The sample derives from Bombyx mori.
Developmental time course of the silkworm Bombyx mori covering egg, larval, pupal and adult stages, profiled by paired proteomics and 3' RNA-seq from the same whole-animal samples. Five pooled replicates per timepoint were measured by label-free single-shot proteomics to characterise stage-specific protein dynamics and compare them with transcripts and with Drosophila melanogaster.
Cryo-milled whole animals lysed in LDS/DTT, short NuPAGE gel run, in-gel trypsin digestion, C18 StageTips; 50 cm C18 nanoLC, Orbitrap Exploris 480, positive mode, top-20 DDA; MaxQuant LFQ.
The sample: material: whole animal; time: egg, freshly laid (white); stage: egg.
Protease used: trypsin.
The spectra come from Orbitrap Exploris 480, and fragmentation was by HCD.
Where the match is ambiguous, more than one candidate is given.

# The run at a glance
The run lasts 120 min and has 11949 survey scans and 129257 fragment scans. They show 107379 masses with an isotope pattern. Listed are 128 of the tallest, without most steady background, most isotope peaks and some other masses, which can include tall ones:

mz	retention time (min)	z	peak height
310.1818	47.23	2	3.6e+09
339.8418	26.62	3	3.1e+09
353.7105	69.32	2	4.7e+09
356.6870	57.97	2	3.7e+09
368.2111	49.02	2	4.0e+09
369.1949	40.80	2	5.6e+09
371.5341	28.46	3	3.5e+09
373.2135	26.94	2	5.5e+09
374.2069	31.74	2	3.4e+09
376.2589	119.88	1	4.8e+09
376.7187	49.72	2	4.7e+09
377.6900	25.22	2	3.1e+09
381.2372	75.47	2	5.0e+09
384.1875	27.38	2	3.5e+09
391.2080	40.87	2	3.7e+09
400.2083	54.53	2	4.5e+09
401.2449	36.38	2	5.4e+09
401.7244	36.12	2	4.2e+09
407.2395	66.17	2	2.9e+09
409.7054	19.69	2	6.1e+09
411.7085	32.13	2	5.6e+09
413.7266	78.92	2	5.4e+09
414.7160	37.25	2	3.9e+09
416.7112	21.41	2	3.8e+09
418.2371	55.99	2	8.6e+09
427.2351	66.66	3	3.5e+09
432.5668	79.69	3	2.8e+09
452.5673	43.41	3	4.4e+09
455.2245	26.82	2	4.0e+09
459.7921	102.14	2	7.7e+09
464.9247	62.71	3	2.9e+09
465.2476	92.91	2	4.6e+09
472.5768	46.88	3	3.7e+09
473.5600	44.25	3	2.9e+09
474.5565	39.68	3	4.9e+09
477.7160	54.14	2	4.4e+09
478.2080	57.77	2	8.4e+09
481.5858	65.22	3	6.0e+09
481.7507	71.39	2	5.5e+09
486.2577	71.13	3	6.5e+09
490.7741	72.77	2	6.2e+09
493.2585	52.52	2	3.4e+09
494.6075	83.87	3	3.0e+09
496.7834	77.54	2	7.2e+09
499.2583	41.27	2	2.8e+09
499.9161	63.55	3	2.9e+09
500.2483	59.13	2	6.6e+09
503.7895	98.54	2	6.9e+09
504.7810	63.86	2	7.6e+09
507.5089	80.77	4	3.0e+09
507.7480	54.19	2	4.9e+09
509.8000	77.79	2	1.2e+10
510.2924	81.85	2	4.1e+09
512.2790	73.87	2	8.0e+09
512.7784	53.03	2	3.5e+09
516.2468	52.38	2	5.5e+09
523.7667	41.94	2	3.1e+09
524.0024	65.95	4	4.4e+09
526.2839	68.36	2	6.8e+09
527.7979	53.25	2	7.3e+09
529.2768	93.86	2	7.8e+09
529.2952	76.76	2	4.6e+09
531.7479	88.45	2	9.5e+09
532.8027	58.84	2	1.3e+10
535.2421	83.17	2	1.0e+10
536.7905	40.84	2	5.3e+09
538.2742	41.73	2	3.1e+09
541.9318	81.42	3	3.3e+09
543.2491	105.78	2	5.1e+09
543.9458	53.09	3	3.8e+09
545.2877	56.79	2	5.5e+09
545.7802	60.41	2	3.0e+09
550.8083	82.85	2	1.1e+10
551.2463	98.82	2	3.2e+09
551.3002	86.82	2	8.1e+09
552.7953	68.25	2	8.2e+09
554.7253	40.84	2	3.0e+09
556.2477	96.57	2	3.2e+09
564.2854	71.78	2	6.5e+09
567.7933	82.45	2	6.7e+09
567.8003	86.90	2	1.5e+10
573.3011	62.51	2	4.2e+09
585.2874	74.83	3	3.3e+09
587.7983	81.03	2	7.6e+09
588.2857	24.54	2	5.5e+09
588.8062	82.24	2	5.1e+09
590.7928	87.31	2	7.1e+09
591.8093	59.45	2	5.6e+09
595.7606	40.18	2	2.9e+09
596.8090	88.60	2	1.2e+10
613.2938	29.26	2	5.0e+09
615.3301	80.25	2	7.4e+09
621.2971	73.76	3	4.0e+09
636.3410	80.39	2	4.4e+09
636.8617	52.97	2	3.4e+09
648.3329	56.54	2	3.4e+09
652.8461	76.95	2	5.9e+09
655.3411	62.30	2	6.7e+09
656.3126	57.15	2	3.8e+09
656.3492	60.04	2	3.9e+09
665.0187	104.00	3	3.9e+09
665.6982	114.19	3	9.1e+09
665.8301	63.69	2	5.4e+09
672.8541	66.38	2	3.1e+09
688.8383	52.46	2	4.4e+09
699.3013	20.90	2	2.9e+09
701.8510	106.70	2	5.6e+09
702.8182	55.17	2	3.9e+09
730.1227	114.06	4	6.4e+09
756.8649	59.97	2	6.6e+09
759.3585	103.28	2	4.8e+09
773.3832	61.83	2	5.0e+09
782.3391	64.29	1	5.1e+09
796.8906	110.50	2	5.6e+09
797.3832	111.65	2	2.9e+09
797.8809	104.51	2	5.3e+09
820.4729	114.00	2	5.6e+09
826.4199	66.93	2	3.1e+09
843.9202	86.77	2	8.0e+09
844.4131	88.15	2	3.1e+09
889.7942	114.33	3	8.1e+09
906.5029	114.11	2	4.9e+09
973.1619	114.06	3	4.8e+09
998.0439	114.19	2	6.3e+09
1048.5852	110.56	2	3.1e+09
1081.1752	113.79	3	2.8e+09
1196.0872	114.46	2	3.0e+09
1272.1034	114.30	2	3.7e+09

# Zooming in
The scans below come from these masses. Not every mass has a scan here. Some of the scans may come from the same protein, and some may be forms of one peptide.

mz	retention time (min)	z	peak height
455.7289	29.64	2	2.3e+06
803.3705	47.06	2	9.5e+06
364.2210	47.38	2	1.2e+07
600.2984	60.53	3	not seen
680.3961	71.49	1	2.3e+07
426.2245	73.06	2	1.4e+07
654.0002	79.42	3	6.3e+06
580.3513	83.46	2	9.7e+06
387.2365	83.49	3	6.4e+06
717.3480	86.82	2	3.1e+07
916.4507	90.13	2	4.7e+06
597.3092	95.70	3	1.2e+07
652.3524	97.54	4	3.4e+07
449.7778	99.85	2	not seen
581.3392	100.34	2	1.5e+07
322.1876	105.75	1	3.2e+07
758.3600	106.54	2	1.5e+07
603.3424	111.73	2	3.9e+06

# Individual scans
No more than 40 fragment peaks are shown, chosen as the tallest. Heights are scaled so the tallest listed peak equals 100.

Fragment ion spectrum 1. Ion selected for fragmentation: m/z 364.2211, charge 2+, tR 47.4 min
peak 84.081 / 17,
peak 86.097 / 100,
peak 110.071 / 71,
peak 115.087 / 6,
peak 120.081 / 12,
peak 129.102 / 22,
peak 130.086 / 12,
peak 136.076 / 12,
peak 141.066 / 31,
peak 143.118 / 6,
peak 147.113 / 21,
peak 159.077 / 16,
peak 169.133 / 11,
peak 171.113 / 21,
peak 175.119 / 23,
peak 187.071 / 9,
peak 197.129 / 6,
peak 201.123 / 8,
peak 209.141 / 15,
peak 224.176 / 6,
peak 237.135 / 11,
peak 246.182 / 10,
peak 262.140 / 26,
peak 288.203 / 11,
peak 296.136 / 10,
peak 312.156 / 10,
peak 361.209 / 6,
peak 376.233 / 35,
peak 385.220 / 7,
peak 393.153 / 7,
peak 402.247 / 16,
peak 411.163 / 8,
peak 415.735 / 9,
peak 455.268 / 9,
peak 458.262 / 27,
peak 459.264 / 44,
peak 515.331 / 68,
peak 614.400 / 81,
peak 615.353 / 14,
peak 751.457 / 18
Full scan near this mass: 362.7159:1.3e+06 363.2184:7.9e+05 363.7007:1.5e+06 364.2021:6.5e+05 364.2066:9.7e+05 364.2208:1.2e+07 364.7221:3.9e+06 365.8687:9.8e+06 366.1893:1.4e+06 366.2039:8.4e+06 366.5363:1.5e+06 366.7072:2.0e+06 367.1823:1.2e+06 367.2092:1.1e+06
Peak identities: 147.113 -> y1 +K, 262.140 -> y2 +D, 361.209 -> y3 +V, 458.262 -> y4 +P, 171.113 -> b2 +LG, 129.102 -> y1-H2O, 130.086 -> y1-NH3, 143.118 -> a2, 312.156 -> internal PVD, 84.081 -> immonium K-NH3, 86.097 -> immonium L/I
Candidate: LGVPVDK 0.99
From: Rho GDP-dissociation inhibitor 3 (A0A8R2M278)

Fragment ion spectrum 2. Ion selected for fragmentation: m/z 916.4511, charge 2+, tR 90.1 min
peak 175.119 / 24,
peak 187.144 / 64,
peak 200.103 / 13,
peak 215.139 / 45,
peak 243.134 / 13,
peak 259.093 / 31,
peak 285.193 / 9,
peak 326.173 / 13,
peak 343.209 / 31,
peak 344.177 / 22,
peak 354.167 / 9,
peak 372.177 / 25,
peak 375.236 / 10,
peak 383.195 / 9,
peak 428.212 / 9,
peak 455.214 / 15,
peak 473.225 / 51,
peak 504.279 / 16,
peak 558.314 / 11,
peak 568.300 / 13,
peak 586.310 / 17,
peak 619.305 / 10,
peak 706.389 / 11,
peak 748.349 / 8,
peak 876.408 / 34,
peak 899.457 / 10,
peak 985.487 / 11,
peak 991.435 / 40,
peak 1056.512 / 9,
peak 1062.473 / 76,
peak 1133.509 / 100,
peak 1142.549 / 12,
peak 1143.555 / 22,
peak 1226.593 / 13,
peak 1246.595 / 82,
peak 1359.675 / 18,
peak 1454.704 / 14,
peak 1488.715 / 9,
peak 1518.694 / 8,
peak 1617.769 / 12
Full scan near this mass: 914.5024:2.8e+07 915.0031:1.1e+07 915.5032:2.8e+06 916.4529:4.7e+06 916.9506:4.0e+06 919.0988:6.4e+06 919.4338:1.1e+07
Peak identities: 175.119 -> y1 +R, 375.236 -> y3 +SL, 504.279 -> y4 +E, 619.305 -> y5 +D, 748.349 -> y6 +E, 876.408 -> y7 +Q, 991.435 -> y8 +D, 1062.473 -> y9 +A, 1133.509 -> y10 +A, 1246.595 -> y11 +L, 1359.675 -> y12 +I, 1488.715 -> y13 +E, 1617.769 -> y14 +E, 215.139 -> b2 +TI, 473.225 -> b4 +EE, 586.310 -> b5 +I, 326.173 -> b3-H2O, 455.214 -> b4-H2O, 568.300 -> b5-H2O, 187.144 -> a2, 558.314 -> a5, 243.134 -> internal IE, 259.093 -> internal EE, 354.167 -> internal IEE-H2O, 372.177 -> internal IEE
Candidate: TIEEILAADQEDESLR 0.99
From: Rho GDP-dissociation inhibitor 3 (A0A8R2M278)

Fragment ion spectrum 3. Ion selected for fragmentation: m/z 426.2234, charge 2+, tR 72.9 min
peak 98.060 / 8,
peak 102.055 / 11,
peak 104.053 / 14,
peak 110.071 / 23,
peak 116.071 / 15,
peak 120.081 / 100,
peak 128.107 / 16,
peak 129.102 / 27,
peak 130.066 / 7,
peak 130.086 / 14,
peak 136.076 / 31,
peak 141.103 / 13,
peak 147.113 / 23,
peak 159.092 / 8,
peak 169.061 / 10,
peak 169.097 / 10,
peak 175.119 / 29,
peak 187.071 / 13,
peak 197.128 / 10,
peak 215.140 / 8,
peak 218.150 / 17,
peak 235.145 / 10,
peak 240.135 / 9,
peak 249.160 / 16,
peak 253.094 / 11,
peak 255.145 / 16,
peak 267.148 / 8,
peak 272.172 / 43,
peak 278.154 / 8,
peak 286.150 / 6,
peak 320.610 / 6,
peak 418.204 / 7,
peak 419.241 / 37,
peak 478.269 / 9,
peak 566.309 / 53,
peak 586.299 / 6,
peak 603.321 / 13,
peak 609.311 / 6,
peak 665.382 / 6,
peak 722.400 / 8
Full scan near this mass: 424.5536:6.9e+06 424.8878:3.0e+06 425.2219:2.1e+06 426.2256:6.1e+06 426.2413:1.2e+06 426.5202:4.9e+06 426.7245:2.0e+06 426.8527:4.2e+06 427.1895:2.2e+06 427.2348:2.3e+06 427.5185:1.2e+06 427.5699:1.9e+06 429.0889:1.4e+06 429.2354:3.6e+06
Peak identities: 175.119 -> y1 +R, 272.172 -> y2 +P, 419.241 -> y3 +F, 566.309 -> y4 +F, 665.382 -> y5 +V, 722.400 -> y6 +G, 187.071 -> b2 +EG, 255.145 -> y2-NH3, 169.061 -> b2-H2O, 102.055 -> a1, 120.081 -> immonium F
Candidate: EGVFFPR 0.99
From: Motile sperm domain-containing protein 2 (A0A8R2DL51)

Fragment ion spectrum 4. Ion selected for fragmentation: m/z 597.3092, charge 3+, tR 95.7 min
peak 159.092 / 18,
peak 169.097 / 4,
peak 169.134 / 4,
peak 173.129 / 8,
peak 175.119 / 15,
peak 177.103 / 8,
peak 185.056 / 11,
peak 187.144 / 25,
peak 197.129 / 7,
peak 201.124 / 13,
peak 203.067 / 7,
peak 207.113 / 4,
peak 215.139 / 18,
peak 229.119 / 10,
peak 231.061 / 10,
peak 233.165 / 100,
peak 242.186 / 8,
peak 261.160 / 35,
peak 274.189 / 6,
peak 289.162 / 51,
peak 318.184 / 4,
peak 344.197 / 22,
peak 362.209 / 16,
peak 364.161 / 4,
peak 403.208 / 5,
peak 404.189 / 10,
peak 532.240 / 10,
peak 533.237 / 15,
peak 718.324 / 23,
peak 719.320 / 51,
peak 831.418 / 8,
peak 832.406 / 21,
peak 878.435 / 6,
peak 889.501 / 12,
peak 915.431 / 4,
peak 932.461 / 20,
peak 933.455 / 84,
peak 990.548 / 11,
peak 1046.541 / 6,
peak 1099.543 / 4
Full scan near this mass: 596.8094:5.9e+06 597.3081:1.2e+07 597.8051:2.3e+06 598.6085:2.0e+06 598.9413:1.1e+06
Peak identities: 889.501 -> y8, 990.548 -> y9 +T, 231.061 -> b2 +DD, 203.067 -> a2
Candidate: DDVELDLTGDLTDLKK 0.60
From: Rho GDP-dissociation inhibitor 3 (A0A8R2M278), if the peptide is right
Probable co-eluting peptide: FITLWENNR [z=2] - 175.119 -> y1, 261.160 -> b2, 289.162 -> y2, 362.209 -> b3, 403.208 -> y3, 718.324 -> y5, 932.461 -> y7

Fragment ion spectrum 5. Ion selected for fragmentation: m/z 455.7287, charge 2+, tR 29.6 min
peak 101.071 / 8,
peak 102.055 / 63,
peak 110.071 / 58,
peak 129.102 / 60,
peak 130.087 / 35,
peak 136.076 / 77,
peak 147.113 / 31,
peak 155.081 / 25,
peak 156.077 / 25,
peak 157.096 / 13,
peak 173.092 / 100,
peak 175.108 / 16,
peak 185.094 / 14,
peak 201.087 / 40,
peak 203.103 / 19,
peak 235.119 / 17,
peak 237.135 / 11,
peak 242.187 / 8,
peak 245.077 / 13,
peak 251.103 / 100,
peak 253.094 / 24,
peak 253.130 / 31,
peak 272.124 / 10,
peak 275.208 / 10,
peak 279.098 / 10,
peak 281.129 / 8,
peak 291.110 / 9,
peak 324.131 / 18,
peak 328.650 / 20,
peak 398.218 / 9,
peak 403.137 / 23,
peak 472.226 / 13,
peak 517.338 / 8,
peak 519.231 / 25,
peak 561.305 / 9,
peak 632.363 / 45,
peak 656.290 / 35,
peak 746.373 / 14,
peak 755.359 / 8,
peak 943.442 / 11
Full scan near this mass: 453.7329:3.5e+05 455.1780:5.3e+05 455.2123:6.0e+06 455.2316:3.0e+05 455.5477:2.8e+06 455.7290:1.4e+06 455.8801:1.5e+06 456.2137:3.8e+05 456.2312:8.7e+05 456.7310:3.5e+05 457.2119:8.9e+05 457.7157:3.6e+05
Peak identities: 147.113 -> y1 +K, 275.208 -> y2 +K, 517.338 -> y4 +EL, 632.363 -> y5 +D, 398.218 -> y6^2 +Y, 279.098 -> b2 +DY, 129.102 -> y1-H2O, 130.087 -> y1-NH3, 251.103 -> a2, 102.055 -> immonium E, 136.076 -> immonium Y
Candidate: DYDELKK 0.98
From: Motile sperm domain-containing protein 2 (A0A8R2DL51)

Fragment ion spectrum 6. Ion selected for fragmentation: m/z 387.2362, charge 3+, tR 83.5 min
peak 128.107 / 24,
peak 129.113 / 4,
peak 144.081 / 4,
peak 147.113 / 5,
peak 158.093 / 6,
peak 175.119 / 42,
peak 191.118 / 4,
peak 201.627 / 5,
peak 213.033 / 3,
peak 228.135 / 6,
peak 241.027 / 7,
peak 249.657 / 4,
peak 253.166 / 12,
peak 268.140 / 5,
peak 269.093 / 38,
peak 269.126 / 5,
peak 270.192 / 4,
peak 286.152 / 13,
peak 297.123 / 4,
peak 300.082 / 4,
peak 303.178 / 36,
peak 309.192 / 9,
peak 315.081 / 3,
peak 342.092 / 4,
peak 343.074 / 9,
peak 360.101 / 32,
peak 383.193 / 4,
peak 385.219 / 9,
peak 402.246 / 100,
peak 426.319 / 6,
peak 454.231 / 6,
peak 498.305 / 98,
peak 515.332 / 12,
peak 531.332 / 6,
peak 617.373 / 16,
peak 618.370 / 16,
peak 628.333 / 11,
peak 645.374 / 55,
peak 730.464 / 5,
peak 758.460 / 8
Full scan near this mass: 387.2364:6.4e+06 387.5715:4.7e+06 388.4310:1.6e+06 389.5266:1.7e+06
Peak identities: 175.119 -> y1 +R, 303.178 -> y2 +Q, 402.246 -> y3 +V, 201.627 -> y3^2, 515.332 -> y4 +I, 270.192 -> b2 +IR, 498.305 -> b4 +ID, 249.657 -> b4^2, 645.374 -> b5 +F, 758.460 -> b6 +I, 158.093 -> y1-NH3, 286.152 -> y2-NH3, 385.219 -> y3-NH3, 253.166 -> b2-NH3, 730.464 -> a6, 228.135 -> internal VQ, 129.113 -> immonium R
Candidate: IRIDFIVQR 0.99
From: Rho GDP-dissociation inhibitor 3 (A0A8R2M278)

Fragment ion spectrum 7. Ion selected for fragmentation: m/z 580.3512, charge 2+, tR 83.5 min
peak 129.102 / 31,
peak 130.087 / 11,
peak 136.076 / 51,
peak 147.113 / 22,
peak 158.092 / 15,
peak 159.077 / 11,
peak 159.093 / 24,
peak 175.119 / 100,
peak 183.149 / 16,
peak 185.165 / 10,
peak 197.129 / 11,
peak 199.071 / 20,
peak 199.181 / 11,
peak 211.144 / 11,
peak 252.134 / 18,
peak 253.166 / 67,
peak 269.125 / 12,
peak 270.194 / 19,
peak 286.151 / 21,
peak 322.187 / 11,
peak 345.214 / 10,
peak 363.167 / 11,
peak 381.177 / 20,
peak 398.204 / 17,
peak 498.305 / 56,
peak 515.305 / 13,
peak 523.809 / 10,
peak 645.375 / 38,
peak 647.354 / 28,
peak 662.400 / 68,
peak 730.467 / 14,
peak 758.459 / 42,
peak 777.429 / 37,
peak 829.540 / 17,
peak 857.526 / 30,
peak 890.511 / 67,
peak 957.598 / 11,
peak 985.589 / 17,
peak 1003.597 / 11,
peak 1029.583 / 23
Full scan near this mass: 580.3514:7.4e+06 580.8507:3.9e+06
Same neutral mass as scan 6, at another charge and at about the same time. Recurring here: that scan's b2, b4, b5, b6 and y1.
Peak identities: 175.119 -> y1 +R, 662.400 -> y5, 777.429 -> y6 +D, 890.511 -> y7 +I, 523.809 -> y8^2 +R, 270.194 -> b2 +IR, 498.305 -> b4 +ID, 645.375 -> b5 +F, 758.459 -> b6 +I, 857.526 -> b7 +V, 985.589 -> b8 +Q, 158.092 -> y1-NH3, 286.151 -> y2-NH3, 1029.583 -> y8-NH3, 253.166 -> b2-NH3, 730.467 -> a6
Candidate: IRIDFIVQR 0.99
From: Rho GDP-dissociation inhibitor 3 (A0A8R2M278)

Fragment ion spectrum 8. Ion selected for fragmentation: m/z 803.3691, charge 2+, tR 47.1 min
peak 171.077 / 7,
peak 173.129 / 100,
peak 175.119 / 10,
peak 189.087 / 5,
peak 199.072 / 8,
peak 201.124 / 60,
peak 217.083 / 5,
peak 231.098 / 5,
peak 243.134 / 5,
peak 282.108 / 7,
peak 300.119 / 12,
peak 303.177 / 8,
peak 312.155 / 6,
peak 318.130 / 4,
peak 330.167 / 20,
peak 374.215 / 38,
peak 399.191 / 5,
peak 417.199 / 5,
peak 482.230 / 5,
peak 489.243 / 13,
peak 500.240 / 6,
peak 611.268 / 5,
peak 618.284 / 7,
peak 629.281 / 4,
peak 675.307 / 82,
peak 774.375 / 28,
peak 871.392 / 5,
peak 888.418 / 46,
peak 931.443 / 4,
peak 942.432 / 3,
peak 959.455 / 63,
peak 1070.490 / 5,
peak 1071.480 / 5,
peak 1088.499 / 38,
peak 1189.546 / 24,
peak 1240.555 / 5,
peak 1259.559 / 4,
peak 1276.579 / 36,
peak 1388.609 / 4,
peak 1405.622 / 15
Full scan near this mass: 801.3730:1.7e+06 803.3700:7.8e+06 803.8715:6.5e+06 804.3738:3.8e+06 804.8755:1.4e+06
Peak identities: 175.119 -> y1 +R, 303.177 -> y3 +GA, 374.215 -> y4 +A, 489.243 -> y5 +D, 618.284 -> y6 +E, 675.307 -> y7 +G, 774.375 -> y8 +V, 888.418 -> y9 +N, 959.455 -> y10 +A, 1088.499 -> y11 +E, 1189.546 -> y12 +T, 1276.579 -> y13 +S, 1405.622 -> y14 +E, 201.124 -> b2 +SL, 330.167 -> b3 +E, 417.199 -> b4 +S, 931.443 -> b9, 871.392 -> y9-NH3, 942.432 -> y10-NH3, 1070.490 -> y11-H2O, 1071.480 -> y11-NH3, 1259.559 -> y13-NH3, 312.155 -> b3-H2O, 399.191 -> b4-H2O, 500.240 -> b5-H2O, 629.281 -> b6-H2O, 173.129 -> a2, 171.077 -> internal ST-H2O, 189.087 -> internal ST, 199.072 -> internal ES-H2O, 217.083 -> internal ES, 231.098 -> internal TE, 243.134 -> internal LE, 300.119 -> internal EST-H2O, 318.130 -> internal EST
Candidate: SLESTEANVGEDAGAR 0.99
From: Uncharacterized protein (A0A8R2AH50)

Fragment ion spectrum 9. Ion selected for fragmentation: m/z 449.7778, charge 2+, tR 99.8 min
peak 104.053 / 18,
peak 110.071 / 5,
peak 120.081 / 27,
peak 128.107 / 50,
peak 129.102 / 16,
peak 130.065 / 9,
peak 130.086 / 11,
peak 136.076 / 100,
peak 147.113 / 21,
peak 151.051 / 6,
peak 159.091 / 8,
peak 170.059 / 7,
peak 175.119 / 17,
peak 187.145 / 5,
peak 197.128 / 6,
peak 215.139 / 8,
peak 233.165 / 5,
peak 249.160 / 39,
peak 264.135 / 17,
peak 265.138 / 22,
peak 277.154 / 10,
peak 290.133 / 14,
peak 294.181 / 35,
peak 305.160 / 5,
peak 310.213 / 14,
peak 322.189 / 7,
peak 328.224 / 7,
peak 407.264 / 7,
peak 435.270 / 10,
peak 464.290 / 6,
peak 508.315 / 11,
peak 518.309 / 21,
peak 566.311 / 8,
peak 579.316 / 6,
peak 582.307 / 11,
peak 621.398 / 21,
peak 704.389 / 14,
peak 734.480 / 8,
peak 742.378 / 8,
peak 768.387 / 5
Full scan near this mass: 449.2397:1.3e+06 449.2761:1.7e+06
Peak identities: 147.113 -> y1 +K, 294.181 -> y2 +F, 407.264 -> y3 +L, 508.315 -> y4 +T, 621.398 -> y5 +I, 734.480 -> y6 +L, 277.154 -> b2 +YL, 129.102 -> y1-H2O, 130.086 -> y1-NH3, 249.160 -> a2, 187.145 -> internal IT-CO, 197.128 -> internal IT-H2O, 215.139 -> internal IT, 310.213 -> internal LIT-H2O, 328.224 -> internal LIT, 120.081 -> immonium F, 136.076 -> immonium Y
Candidate: YLITLFK via the M+1 peak 0.99
From: Motile sperm domain-containing protein 2 (A0A8R2DL51)

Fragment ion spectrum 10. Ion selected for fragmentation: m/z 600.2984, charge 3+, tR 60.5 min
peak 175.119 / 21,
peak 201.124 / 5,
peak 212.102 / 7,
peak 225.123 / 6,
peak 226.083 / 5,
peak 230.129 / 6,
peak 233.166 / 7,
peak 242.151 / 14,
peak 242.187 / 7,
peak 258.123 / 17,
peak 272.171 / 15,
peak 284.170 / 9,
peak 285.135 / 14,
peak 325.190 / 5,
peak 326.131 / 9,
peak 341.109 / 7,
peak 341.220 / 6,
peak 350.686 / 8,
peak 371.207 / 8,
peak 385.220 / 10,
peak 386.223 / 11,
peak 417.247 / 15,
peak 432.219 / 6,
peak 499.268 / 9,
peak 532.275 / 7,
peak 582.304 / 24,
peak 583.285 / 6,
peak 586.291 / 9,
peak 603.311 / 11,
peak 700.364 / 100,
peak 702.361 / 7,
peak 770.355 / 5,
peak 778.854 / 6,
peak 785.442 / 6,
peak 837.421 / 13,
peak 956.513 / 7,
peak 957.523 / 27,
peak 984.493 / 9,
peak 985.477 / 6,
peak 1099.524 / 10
Peak identities: 175.119 -> y1 +R, 417.247 -> y3 +LE, 532.275 -> y4 +D, 603.311 -> y5 +A, 700.364 -> y6 +P, 350.686 -> y6^2, 837.421 -> y7 +H, 984.493 -> y8 +F, 1099.524 -> y9 +D, 778.854 -> y13^2, 242.187 -> b2 +LK, 285.135 -> internal FH
Candidate: LKENDVDFHPADLER via the M+1 peak 0.99
From: Motile sperm domain-containing protein 2 (A0A8R2DL51)

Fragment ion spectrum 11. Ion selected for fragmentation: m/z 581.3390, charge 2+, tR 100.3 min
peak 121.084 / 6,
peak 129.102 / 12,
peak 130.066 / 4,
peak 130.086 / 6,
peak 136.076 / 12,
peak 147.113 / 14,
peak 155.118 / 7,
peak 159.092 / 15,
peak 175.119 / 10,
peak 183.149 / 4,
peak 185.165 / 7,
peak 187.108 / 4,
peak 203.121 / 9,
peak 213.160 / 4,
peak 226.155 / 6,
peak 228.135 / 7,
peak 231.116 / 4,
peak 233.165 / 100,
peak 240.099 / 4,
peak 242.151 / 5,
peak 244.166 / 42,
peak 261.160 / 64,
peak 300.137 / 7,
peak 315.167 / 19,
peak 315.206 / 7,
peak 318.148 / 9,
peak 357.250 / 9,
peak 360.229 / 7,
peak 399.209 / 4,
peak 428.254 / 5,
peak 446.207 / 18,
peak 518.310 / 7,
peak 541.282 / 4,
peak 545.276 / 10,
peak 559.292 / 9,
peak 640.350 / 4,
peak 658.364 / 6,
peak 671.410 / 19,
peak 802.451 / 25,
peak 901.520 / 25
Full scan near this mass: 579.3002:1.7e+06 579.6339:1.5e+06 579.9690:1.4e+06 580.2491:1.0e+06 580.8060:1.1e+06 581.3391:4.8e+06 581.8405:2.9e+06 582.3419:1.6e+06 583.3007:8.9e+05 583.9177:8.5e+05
Peak identities: 147.113 -> y1 +K, 244.166 -> y2 +P, 357.250 -> y3 +I, 671.410 -> y6 +SVQ, 802.451 -> y7 +M, 901.520 -> y8 +V, 261.160 -> b2 +FL, 360.229 -> b3 +V, 129.102 -> y1-H2O, 130.086 -> y1-NH3, 226.155 -> y2-H2O, 233.165 -> a2, 185.165 -> internal LV-CO, 187.108 -> internal SV, 203.121 -> internal VM-CO, 213.160 -> internal LV, 228.135 -> internal VQ, 231.116 -> internal VM, 242.151 -> internal QI, 300.137 -> internal VMS-H2O, 315.167 -> internal SVQ, 318.148 -> internal VMS, 428.254 -> internal SVQI, 446.207 -> internal MSVQ
Candidate: FLVMSVQIPK 0.99
From: Motile sperm domain-containing protein 2 (A0A8R2DL51)

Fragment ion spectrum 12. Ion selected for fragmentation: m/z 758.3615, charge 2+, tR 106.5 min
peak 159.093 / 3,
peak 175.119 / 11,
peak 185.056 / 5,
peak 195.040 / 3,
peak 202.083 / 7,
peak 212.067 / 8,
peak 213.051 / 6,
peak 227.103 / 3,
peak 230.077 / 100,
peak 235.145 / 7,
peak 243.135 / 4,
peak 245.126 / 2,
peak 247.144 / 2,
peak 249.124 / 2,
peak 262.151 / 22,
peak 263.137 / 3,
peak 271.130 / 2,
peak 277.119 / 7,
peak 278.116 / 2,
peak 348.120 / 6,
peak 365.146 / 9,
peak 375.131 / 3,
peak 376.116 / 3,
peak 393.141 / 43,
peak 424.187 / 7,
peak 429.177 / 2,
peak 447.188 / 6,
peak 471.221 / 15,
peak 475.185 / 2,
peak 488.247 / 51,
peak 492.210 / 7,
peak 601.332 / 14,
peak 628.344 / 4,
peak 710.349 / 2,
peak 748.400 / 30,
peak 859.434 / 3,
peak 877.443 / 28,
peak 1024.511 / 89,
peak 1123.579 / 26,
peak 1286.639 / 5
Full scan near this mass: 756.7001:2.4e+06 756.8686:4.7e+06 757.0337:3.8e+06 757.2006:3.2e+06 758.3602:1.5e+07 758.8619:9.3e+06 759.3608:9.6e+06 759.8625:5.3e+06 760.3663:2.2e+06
Peak identities: 175.119 -> y1 +R, 262.151 -> y2 +S, 488.247 -> y4 +PE, 601.332 -> y5 +I, 748.400 -> y6 +F, 877.443 -> y7 +E, 1024.511 -> y8 +F, 1123.579 -> y9 +V, 1286.639 -> y10 +Y, 230.077 -> b2 +DN, 393.141 -> b3 +Y, 492.210 -> b4 +V, 245.126 -> y2-NH3, 471.221 -> y4-NH3, 859.434 -> y7-H2O, 212.067 -> b2-H2O, 213.051 -> b2-NH3, 375.131 -> b3-H2O, 376.116 -> b3-NH3, 475.185 -> b4-NH3, 202.083 -> a2, 365.146 -> a3, 227.103 -> internal PE, 247.144 -> internal VF, 249.124 -> internal FE-CO, 277.119 -> internal FE, 278.116 -> internal NY, 424.187 -> internal FEF
Candidate: DNYVFEFIPESR 0.99
From: Motile sperm domain-containing protein 2 (A0A8R2DL51)

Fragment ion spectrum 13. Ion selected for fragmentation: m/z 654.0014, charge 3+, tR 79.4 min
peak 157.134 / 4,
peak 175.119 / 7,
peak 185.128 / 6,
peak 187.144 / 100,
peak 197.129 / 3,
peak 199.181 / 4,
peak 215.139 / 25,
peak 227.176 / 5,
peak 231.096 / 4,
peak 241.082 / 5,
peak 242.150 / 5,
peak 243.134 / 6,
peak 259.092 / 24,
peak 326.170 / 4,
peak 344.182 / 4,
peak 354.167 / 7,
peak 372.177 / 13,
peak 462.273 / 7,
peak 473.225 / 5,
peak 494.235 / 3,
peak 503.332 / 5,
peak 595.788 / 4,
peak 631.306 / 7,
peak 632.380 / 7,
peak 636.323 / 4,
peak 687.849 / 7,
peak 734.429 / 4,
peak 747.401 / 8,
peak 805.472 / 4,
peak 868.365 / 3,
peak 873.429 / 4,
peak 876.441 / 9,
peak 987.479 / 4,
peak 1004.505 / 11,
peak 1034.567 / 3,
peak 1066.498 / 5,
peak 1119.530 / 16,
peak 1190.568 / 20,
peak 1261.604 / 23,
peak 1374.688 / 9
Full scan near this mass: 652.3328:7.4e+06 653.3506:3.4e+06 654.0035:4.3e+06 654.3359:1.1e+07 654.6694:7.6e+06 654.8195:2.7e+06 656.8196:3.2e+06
Compared with scan 2, this peptide measures about 128.09 Da heavier. Shared peaks include that scan's b2 and b4. Moved by the same mass: that scan's y3 to 503.332 (y4 here), y4 to 632.380 (y5 here), y5 to 747.401 (y6 here), y6 to 876.441 (y7 here), y7 to 1004.505 (y8 here).
Peak identities: 503.332 -> y4, 632.380 -> y5 +E, 747.401 -> y6 +D, 876.441 -> y7 +E, 1004.505 -> y8 +Q, 1119.530 -> y9 +D, 1190.568 -> y10 +A, 595.788 -> y10^2, 1261.604 -> y11 +A, 631.306 -> y11^2, 1374.688 -> y12 +L, 687.849 -> y12^2, 873.429 -> y15^2 +EEI, 215.139 -> b2 +TI, 344.182 -> b3 +E, 473.225 -> b4 +E, 987.479 -> y8-NH3, 197.129 -> b2-H2O, 326.170 -> b3-H2O, 187.144 -> a2, 157.134 -> internal LA-CO, 185.128 -> internal LA, 199.181 -> internal IL-CO, 227.176 -> internal IL, 231.096 -> internal EE-CO, 241.082 -> internal EE-H2O, 243.134 -> internal IE, 259.092 -> internal EE, 354.167 -> internal IEE-H2O, 372.177 -> internal IEE
Candidate: TIEEILAADQEDESLRK 0.99
From: Rho GDP-dissociation inhibitor 3 (A0A8R2M278)

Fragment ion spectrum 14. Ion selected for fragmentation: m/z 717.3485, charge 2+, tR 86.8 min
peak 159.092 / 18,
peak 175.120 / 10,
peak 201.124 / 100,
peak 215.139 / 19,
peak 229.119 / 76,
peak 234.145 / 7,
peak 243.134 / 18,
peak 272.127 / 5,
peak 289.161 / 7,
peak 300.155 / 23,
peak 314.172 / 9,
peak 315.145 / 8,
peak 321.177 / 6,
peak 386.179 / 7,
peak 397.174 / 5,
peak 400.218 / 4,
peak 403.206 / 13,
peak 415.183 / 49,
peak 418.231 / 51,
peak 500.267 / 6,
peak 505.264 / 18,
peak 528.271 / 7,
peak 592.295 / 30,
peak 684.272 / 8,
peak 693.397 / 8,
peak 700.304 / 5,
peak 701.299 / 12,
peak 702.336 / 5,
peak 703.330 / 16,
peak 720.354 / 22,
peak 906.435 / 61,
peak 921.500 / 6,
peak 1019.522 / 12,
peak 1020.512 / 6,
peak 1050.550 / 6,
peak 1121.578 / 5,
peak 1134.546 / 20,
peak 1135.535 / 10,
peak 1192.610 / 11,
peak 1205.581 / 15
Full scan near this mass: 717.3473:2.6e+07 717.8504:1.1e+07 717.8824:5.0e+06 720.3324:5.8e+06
Peak identities: 234.145 -> y2 +SK, 321.177 -> y3 +S, 418.231 -> y4 +P, 505.264 -> y5 +S, 592.295 -> y6 +S, 720.354 -> y7 +Q, 906.435 -> y8 +W, 1019.522 -> y9 +I, 1134.546 -> y10 +D, 1205.581 -> y11 +A, 229.119 -> b2 +DL, 300.155 -> b3 +A, 415.183 -> b4 +D, 528.271 -> b5 +I, 400.218 -> y4-H2O, 703.330 -> y7-NH3, 397.174 -> b4-H2O, 201.124 -> a2, 272.127 -> internal SSP, 315.145 -> internal WQ, 159.092 -> immonium W
Candidate: DLADIWQSSPSSK 0.99
From: Motile sperm domain-containing protein 2 (A0A8R2DL51)
Probable co-eluting peptide: IEAAEDIAYQLAK [z=2] - 243.134 -> b2, 314.172 -> b3, 693.397 -> y6, 921.500 -> y8, 1050.550 -> y9, 1121.578 -> y10

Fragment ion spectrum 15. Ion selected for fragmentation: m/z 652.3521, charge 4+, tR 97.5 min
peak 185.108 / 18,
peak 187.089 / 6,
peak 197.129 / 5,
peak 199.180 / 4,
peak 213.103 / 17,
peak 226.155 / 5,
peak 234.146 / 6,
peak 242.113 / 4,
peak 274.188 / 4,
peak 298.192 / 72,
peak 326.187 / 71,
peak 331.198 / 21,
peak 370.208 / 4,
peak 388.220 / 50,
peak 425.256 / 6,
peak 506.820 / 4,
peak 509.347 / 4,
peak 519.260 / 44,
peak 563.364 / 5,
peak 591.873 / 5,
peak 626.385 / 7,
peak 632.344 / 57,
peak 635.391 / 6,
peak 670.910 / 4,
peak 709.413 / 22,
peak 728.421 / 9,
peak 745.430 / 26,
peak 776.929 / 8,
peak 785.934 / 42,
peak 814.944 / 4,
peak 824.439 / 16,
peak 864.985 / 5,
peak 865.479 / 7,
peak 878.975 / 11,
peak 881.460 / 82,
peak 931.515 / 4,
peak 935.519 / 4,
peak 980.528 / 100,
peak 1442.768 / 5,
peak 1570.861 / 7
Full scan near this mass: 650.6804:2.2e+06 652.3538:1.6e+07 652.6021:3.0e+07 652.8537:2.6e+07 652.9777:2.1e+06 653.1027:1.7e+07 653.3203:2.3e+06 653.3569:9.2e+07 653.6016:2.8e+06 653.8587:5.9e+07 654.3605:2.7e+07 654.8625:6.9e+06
Peak identities: -
Candidate: unidentified

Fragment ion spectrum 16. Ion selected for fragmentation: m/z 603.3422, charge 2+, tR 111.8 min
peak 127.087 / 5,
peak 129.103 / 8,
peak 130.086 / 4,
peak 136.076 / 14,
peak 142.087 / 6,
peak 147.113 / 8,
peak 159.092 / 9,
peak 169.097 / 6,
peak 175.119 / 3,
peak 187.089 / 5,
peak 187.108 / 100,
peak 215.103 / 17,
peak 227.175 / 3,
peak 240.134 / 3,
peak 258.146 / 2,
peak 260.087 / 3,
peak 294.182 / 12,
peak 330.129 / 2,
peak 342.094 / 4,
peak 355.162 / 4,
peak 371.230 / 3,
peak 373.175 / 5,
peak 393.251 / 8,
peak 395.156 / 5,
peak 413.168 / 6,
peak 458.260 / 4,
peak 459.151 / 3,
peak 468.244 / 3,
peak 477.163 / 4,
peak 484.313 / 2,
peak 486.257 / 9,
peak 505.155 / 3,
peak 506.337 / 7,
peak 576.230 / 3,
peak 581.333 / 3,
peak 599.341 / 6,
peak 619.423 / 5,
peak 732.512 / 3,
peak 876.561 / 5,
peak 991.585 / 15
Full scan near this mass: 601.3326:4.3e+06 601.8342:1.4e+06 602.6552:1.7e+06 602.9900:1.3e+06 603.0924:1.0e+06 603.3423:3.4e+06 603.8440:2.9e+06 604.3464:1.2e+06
Peak identities: 147.113 -> y1 +K, 294.182 -> y2 +F, 393.251 -> y3 +V, 506.337 -> y4 +L, 619.423 -> y5 +L, 732.512 -> y6 +L, 876.561 -> y8 +GS, 991.585 -> y9 +D, 215.103 -> b2 +DV, 330.129 -> b3 +D, 129.103 -> y1-H2O, 130.086 -> y1-NH3, 187.108 -> a2, 227.175 -> internal LL, 240.134 -> internal GSL-H2O, 258.146 -> internal GSL, 260.087 -> internal DGS, 371.230 -> internal GSLL, 373.175 -> internal DGSL
Candidate: DVDGSLLLVFK 0.99
From: Motile sperm domain-containing protein 2 (A0A8R2DL51)

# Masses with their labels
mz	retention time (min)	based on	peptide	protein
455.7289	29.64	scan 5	DYDELKK	Motile sperm domain-containing protein 2 (A0A8R2DL51)
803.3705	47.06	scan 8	SLESTEANVGEDAGAR	Uncharacterized protein (A0A8R2AH50)
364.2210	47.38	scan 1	LGVPVDK	Rho GDP-dissociation inhibitor 3 (A0A8R2M278)
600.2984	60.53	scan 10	LKENDVDFHPADLER via the M+1 peak	Motile sperm domain-containing protein 2 (A0A8R2DL51)
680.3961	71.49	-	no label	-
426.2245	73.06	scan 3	EGVFFPR	Motile sperm domain-containing protein 2 (A0A8R2DL51)
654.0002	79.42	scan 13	TIEEILAADQEDESLRK	Rho GDP-dissociation inhibitor 3 (A0A8R2M278)
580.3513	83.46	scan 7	IRIDFIVQR	Rho GDP-dissociation inhibitor 3 (A0A8R2M278)
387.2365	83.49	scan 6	IRIDFIVQR	Rho GDP-dissociation inhibitor 3 (A0A8R2M278)
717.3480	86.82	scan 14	DLADIWQSSPSSK	Motile sperm domain-containing protein 2 (A0A8R2DL51)
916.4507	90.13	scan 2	TIEEILAADQEDESLR	Rho GDP-dissociation inhibitor 3 (A0A8R2M278)
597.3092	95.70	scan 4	DDVELDLTGDLTDLKK (uncertain)	Rho GDP-dissociation inhibitor 3 (A0A8R2M278), if the peptide is right
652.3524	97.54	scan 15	no label	-
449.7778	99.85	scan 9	YLITLFK via the M+1 peak	Motile sperm domain-containing protein 2 (A0A8R2DL51)
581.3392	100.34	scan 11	FLVMSVQIPK	Motile sperm domain-containing protein 2 (A0A8R2DL51)
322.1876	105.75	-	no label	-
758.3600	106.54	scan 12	DNYVFEFIPESR	Motile sperm domain-containing protein 2 (A0A8R2DL51)
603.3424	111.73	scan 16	DVDGSLLLVFK	Motile sperm domain-containing protein 2 (A0A8R2DL51)

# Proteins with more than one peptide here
- Scans 1, 2, 6, 7 and 13: 4 peptides of Rho GDP-dissociation inhibitor 3 (A0A8R2M278). These scans cover residues 31-47, 112-120 and 135-141 of its 204 residues. Scan 4 may belong here too.
- Scans 3, 5, 9, 10, 11, 12, 14 and 16: 8 peptides of Motile sperm domain-containing protein 2 (A0A8R2DL51). These scans cover residues 15-29, 81-87, 90-100, 110-116, 155-161, 224-235, 338-347 and 354-366 of its 453 residues.